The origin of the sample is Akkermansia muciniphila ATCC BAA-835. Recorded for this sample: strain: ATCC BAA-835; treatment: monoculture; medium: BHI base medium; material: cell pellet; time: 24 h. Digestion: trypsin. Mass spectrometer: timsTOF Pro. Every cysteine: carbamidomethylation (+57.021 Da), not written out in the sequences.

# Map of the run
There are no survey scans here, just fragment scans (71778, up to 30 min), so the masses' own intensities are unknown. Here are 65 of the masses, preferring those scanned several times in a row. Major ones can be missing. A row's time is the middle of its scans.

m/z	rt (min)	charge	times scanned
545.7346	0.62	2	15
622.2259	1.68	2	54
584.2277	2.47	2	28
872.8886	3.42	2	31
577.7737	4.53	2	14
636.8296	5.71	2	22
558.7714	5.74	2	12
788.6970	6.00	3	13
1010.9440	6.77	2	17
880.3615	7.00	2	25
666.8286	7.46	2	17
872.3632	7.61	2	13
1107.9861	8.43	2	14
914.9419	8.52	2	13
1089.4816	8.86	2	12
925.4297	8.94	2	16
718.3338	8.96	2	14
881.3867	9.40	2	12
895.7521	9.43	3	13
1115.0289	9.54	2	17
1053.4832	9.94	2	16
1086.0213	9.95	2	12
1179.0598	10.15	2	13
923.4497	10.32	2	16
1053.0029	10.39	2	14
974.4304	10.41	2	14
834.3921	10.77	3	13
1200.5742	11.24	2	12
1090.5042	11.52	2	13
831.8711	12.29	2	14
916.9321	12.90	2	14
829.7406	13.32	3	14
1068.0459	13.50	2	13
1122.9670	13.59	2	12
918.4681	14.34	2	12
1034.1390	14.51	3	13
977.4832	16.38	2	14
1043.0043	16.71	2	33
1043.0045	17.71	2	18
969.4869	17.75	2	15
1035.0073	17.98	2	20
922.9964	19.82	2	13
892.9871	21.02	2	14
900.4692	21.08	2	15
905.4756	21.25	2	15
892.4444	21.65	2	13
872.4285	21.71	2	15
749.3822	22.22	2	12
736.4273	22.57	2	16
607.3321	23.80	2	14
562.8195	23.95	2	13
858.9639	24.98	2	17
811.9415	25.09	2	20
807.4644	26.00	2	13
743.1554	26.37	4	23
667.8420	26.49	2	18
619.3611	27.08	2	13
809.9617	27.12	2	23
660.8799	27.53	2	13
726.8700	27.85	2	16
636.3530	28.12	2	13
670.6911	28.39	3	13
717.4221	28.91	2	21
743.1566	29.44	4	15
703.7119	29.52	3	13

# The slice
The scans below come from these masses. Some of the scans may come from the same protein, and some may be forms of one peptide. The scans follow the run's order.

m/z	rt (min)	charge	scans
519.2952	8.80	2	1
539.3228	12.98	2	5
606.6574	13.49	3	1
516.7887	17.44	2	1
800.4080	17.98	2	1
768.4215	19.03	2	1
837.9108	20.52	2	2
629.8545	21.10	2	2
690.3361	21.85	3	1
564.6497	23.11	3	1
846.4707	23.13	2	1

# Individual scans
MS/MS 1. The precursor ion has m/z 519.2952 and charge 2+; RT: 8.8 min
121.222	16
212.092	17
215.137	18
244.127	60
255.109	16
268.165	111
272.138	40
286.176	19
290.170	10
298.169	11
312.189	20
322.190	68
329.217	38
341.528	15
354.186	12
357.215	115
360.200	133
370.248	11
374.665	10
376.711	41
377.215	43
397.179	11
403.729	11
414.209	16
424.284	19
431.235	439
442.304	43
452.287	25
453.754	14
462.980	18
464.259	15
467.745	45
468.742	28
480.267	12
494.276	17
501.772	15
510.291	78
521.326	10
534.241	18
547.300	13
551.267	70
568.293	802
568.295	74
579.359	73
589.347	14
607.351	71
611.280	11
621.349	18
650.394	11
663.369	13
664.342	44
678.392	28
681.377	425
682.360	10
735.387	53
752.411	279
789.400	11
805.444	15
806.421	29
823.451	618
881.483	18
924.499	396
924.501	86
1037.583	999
Shortlist:
#1 LTAALHAANR (99%)
Assigned peaks: 215.137 b_2 | 244.127 internal TAA | 268.165 b_3-H2O | 272.138 y_2-NH3 | 286.176 b_3 | 329.217 a_4 | 357.215 b_4 | 360.200 y_3 | 376.711 y_7++ | 414.209 y_4-NH3 | 431.235 y_4 | 452.287 b_5-H2O | 453.754 y_9-H2O++ | 510.291 p-H2O++ | 551.267 y_5-NH3 | 568.295 y_5 | 579.359 a_6 | 589.347 b_6-H2O | 607.351 b_6 | 650.394 a_7 | 664.342 y_6-NH3 | 678.392 b_7 | 681.377 y_6 | 735.387 y_7-NH3 | 752.411 y_7 | 806.421 y_8-NH3 | 823.451 y_8 | 924.501 y_9 | 1037.583 p

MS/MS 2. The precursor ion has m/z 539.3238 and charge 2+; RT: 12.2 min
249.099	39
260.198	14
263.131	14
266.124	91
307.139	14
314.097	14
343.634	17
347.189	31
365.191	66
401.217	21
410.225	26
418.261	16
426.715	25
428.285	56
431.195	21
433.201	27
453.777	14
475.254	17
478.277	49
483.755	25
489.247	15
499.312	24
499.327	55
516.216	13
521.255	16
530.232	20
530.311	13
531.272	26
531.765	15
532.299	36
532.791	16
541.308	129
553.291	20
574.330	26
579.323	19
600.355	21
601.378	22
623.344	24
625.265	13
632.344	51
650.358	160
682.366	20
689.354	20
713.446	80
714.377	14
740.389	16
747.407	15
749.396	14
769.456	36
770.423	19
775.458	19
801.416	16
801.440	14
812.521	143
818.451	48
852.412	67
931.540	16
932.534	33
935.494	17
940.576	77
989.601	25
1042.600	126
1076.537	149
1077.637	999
Shortlist:
#1 HQVLTAPAIK (99%)
Assigned peaks: 249.099 b_2-NH3 | 260.198 y_2 | 266.124 b_2 | 347.189 b_3-H2O | 365.191 b_3 | 401.217 b_8-NH3++ | 428.285 y_4 | 478.277 b_4 | 499.327 y_5 | 530.311 p-H2O++ | 579.323 b_5 | 632.344 b_6-H2O | 650.358 b_6 | 713.446 y_7 | 747.407 b_7 | 801.416 b_8-NH3 | 812.521 y_8 | 818.451 b_8 | 931.540 b_9 | 940.576 y_9 | 1077.637 p

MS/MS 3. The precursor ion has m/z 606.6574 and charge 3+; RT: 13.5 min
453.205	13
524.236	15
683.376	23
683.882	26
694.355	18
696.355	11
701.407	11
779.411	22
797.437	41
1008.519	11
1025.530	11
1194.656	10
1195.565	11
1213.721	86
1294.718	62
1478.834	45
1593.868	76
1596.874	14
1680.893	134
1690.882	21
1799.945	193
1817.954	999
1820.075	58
Shortlist:
#1 HSDLAGLVTQPDRPVGR (90%)
Assigned peaks: 453.205 b_4 | 524.236 b_5 | 683.376 y_13++ | 683.882 y_13++ M+1 | 694.355 b_7 | 779.411 y_7-NH3 | 797.437 y_15++ | 1008.519 y_9-NH3 | 1025.530 y_9 | 1294.718 y_12 | 1478.834 y_14 | 1593.868 y_15 | 1680.893 y_16 | 1817.954 p

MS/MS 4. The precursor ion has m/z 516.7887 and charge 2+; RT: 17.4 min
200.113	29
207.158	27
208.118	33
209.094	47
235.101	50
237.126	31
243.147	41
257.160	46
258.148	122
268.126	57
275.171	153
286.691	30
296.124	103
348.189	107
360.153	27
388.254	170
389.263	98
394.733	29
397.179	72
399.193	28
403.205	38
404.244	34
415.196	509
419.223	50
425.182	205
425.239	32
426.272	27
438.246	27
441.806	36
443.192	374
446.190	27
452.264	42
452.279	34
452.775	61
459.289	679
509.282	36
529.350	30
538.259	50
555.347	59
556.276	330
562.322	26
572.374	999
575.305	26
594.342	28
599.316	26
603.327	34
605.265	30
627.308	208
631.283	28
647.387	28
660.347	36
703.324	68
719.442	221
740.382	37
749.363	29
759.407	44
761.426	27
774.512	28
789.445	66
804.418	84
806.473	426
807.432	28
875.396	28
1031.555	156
Shortlist:
#1 EPSFLALQK (99%)
Assigned peaks: 209.094 b_2-H2O | 257.160 y_2-H2O | 275.171 y_2 | 286.691 y_5++ | 296.124 b_3-H2O | 348.189 internal SFL | 388.254 y_3 | 394.733 y_7-H2O++ | 426.272 internal LALQ | 443.192 b_4-H2O | 452.264 y_8++ | 459.289 y_4 | 555.347 y_5-NH3 | 556.276 b_5-H2O | 572.374 y_5 | 627.308 b_6-H2O | 719.442 y_6 | 789.445 y_7-NH3 | 806.473 y_7

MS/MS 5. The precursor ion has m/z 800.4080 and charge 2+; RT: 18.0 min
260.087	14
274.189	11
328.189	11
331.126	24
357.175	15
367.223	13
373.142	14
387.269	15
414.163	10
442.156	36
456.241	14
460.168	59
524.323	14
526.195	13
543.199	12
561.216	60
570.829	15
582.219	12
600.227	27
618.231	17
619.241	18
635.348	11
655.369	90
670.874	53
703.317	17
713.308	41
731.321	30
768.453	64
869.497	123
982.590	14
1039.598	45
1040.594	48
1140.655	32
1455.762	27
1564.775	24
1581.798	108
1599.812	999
Shortlist:
#1 SGDAETGITIMHIVR (99%)
Assigned peaks: 260.087 b_3 | 274.189 y_2 | 331.126 b_4 | 387.269 y_3 | 442.156 b_5-H2O | 460.168 b_5 | 524.323 y_4 | 543.199 b_6-H2O | 561.216 b_6 | 570.829 y_10++ | 600.227 b_7-H2O | 618.231 b_7 | 635.348 y_11++ | 655.369 y_5 | 670.874 y_12++ | 713.308 b_8-H2O | 731.321 b_8 | 768.453 y_6 | 869.497 y_7 | 982.590 y_8 | 1039.598 y_9 | 1040.594 y_9 M+1 | 1140.655 y_10 | 1455.762 y_13 | 1599.812 p

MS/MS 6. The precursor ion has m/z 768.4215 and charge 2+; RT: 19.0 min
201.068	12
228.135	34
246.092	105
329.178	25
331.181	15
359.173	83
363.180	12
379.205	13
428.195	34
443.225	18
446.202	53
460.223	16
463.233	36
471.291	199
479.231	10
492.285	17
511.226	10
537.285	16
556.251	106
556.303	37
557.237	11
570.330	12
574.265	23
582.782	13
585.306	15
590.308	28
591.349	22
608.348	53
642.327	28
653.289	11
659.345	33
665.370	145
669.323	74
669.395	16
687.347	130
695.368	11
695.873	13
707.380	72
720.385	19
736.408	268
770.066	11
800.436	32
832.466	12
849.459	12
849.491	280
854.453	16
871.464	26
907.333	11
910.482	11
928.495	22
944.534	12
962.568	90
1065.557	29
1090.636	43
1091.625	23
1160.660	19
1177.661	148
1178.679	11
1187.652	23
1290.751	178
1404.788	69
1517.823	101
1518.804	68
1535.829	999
Shortlist:
#1 MNISQLIAGHPNLK (99%)
Assigned peaks: 228.135 internal NI | 246.092 b_2 | 329.178 internal ISQ | 331.181 a_3 | 359.173 b_3 | 379.205 internal IAGH | 428.195 b_4-H2O | 443.225 internal NISQ | 446.202 b_4 | 471.291 y_4 | 556.251 b_5-H2O | 557.237 b_5-NH3 | 574.265 b_5 | 608.348 y_5 | 665.370 y_6 | 687.347 b_6 | 695.368 b_13++ | 695.873 b_13++ M+1 | 736.408 y_7 | 800.436 b_7 | 832.466 y_8-NH3 | 849.491 y_8 | 854.453 b_8-NH3 | 871.464 b_8 | 910.482 b_9-H2O | 928.495 b_9 | 962.568 y_9 | 1065.557 b_10 | 1090.636 y_10 | 1177.661 y_11 | 1290.751 y_12 | 1404.788 y_13 | 1535.829 p

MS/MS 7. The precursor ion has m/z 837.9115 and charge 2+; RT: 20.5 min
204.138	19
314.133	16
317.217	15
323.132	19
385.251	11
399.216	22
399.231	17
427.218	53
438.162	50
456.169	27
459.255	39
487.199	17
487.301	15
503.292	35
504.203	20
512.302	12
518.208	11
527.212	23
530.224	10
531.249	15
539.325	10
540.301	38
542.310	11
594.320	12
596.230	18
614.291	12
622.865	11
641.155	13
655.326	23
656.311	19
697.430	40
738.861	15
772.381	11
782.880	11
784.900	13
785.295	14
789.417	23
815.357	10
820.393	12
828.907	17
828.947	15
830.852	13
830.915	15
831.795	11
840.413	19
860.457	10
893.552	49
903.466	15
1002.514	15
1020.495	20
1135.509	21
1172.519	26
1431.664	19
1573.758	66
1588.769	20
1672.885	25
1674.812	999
Shortlist:
#1 TPDILDCASAQWIGK (99%)
Assigned peaks: 314.133 b_3 | 317.217 y_3 | 427.218 b_4 | 503.292 y_4 | 512.302 a_5 | 540.301 b_5 | 655.326 b_6 | 738.861 y_13++ | 789.417 y_7 | 815.357 b_7 | 828.907 p-H2O++ | 860.457 y_8 | 1020.495 y_9 | 1135.509 y_10 | 1172.519 b_11 | 1573.758 y_14 | 1674.812 p

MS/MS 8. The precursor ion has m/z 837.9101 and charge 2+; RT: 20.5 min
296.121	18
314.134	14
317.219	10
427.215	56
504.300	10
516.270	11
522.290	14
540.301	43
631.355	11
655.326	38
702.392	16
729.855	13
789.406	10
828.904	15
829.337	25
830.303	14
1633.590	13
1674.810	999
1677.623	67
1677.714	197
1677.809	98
Same precursor as scan 7 and at about the same time. Shared peaks include scan 7's b_3, b_4, b_5, b_6 and y_3.
Shortlist:
#1 TPDILDCASAQWIGK (90%)
Assigned peaks: 296.121 b_3-H2O | 314.134 b_3 | 317.219 y_3 | 427.215 b_4 | 522.290 b_5-H2O | 540.301 b_5 | 631.355 y_5 | 655.326 b_6 | 702.392 y_6 | 729.855 y_13-H2O++ | 828.904 p-H2O++ | 1674.810 p

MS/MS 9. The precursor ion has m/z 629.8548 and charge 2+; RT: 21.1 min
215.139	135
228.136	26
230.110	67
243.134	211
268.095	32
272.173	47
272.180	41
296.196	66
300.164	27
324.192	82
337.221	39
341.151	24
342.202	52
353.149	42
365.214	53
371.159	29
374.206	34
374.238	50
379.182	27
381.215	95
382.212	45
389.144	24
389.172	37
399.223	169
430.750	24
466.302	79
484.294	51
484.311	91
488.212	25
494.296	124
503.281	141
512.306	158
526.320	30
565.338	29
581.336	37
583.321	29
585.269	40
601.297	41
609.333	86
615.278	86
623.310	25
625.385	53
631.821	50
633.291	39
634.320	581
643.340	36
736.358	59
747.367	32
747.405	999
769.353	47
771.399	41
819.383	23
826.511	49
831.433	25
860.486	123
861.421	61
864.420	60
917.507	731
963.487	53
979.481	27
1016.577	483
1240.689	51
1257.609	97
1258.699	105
Shortlist:
#1 ELVGIIMEQVK (99%)
Assigned peaks: 215.139 a_2 | 243.134 b_2 | 324.192 b_3-H2O | 342.202 b_3 | 374.206 y_6++ | 374.238 y_3 | 381.215 b_4-H2O | 399.223 b_4 | 430.750 y_7++ | 484.311 a_5 | 488.212 internal MEQV | 494.296 b_5-H2O | 503.281 y_4 | 512.306 b_5 | 565.338 y_10++ | 625.385 b_6 | 634.320 y_5 | 747.405 y_6 | 860.486 y_7 | 917.507 y_8 | 1016.577 y_9 | 1258.699 p

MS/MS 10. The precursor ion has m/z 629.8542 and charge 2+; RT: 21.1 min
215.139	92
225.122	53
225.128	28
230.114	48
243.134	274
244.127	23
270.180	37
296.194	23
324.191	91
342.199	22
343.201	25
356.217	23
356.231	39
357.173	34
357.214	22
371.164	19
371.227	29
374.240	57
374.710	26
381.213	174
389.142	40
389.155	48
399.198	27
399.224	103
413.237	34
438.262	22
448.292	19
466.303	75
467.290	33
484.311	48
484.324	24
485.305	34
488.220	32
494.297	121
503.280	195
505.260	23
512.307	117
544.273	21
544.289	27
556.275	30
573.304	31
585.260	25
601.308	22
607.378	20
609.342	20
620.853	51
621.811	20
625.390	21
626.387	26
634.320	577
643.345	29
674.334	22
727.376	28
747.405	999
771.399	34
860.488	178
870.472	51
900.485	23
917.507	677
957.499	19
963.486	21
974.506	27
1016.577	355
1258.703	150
The same precursor as scan 9 and at about the same time. The peaks in common include that scan's b_6, y_3, y_4, y_5, y_6, y_7, y_8 and y_9.
Shortlist:
#1 ELVGIIMEQVK (99%)
Assigned peaks: 215.139 a_2 | 225.122 b_2-H2O | 243.134 b_2 | 270.180 internal LVG | 324.191 b_3-H2O | 342.199 b_3 | 356.231 y_3-H2O | 357.214 y_3-NH3 | 371.227 a_4 | 374.240 y_3 | 381.213 b_4-H2O | 399.224 b_4 | 484.311 a_5 | 488.220 internal MEQV | 494.297 b_5-H2O | 503.280 y_4 | 512.307 b_5 | 607.378 b_6-H2O | 620.853 p-H2O++ | 625.390 b_6 | 634.320 y_5 | 747.405 y_6 | 860.488 y_7 | 900.485 y_8-NH3 | 917.507 y_8 | 1016.577 y_9 | 1258.703 p

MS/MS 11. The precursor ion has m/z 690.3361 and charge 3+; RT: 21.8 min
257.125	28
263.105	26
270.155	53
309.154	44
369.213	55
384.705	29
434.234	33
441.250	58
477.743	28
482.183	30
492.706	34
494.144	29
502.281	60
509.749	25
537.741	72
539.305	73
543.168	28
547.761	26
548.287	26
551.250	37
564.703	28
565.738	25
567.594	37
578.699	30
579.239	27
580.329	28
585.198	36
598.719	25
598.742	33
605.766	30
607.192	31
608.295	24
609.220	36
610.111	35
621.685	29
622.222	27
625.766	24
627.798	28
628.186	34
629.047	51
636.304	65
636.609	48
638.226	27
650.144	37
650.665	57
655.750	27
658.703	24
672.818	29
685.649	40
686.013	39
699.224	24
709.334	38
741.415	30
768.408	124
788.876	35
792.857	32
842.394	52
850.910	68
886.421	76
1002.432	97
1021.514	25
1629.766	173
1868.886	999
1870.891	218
Shortlist:
#1 SLPAAGGMLGIVCDGMGGHLR (90%)
Assigned peaks: 257.125 internal AAGG | 270.155 y_5++ | 369.213 b_4 | 492.706 y_9-H2O++ | 539.305 y_5 | 551.250 y_10++ | 636.304 y_12++ | 842.394 y_8 | 850.910 y_17++ | 886.421 y_18++ | 1002.432 y_9 | 1629.766 y_16 | 1868.886 y_19

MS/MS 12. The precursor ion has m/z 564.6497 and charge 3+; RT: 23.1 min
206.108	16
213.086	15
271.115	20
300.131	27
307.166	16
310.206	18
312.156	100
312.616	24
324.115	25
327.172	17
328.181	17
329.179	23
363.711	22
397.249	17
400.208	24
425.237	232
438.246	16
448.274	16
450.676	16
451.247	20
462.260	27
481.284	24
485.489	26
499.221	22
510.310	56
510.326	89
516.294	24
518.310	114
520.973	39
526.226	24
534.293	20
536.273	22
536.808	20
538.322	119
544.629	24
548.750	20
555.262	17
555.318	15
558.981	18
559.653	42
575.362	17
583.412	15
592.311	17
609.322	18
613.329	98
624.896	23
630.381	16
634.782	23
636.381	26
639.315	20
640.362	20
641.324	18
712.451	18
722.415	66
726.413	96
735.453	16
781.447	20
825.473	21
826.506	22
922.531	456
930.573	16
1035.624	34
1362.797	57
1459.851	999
Shortlist:
#1 MTPDVLLPVIHSIEK (99%)
Assigned peaks: 213.086 internal PD | 307.166 y_5++ | 312.156 internal PDV | 363.711 y_6++ | 425.237 internal PDVL | 518.310 y_9++ | 520.973 y_14+++ | 526.226 b_5-H2O | 538.322 internal PDVLL | 558.981 p-NH3+++ | 613.329 y_5 | 639.315 b_6-H2O | 726.413 y_6 | 825.473 y_7 | 922.531 y_8 | 1035.624 y_9 | 1362.797 y_12 | 1459.851 y_13

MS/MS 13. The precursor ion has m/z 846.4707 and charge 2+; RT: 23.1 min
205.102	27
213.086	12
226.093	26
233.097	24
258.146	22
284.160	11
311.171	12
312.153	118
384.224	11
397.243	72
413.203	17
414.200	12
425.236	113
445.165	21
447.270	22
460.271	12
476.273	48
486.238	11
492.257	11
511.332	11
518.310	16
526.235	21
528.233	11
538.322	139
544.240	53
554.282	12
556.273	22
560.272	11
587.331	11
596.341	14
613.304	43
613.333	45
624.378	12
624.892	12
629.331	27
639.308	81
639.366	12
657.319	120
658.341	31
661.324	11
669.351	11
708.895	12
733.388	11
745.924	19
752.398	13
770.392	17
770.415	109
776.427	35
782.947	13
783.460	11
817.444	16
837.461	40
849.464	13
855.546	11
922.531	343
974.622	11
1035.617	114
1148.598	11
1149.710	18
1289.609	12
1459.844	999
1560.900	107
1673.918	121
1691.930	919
Same neutral mass as scan 12, in a different charge state and at about the same time. Shared peaks include scan 12's y_5, y_8, y_9, y_9++ and y_13.
Shortlist:
#1 MTPDVLLPVIHSIEK (99%)
Assigned peaks: 205.102 a_2 | 213.086 internal PD | 233.097 b_2 | 258.146 y_2-H2O | 312.153 internal PDV | 413.203 internal TPDV | 425.236 internal PDVL | 445.165 b_4 | 447.270 internal PVIH | 476.273 y_4 | 518.310 y_9++ | 526.235 b_5-H2O | 538.322 internal PDVLL | 544.240 b_5 | 613.333 y_5 | 624.378 y_11++ | 629.331 a_6 | 639.308 b_6-H2O | 657.319 b_6 | 708.895 b_13++ | 752.398 b_7-H2O | 770.415 b_7 | 837.461 p-H2O++ | 849.464 b_8-H2O | 922.531 y_8 | 1035.617 y_9 | 1459.844 y_13 | 1560.900 y_14 | 1691.930 p

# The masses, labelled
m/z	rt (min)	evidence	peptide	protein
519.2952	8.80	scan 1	LTAALHAANR	Protein serine/threonine phosphatase (B2UQ96)
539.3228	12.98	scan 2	HQVLTAPAIK	fmt
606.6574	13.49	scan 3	HSDLAGLVTQPDRPVGR	fmt
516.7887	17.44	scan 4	EPSFLALQK	Protein serine/threonine phosphatase (B2UQ96)
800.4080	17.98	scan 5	SGDAETGITIMHIVR	fmt
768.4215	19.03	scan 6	MNISQLIAGHPNLK	fmt
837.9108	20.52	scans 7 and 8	TPDILDCASAQWIGK	Protein serine/threonine phosphatase (B2UQ96)
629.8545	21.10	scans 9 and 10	ELVGIIMEQVK	Protein serine/threonine phosphatase (B2UQ96)
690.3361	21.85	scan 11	SLPAAGGMLGIVCDGMGGHLR	Protein serine/threonine phosphatase (B2UQ96)
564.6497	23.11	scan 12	MTPDVLLPVIHSIEK	fmt
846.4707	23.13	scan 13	MTPDVLLPVIHSIEK	fmt

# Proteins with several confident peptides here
- Scans 1, 4, 7, 8, 9, 10 and 11: 5 peptides of Protein serine/threonine phosphatase (Amuc_0797, B2UQ96). These scans cover residues 5-19, 29-49, 77-86, 210-218 and 226-236 of its 261 residues.
- Scans 2, 3, 5, 6, 12 and 13: 5 peptides of Methionyl-tRNA formyltransferase (fmt, B2UQR9). These scans cover residues 22-48, 125-139, 170-184 and 295-308 of its 314 residues.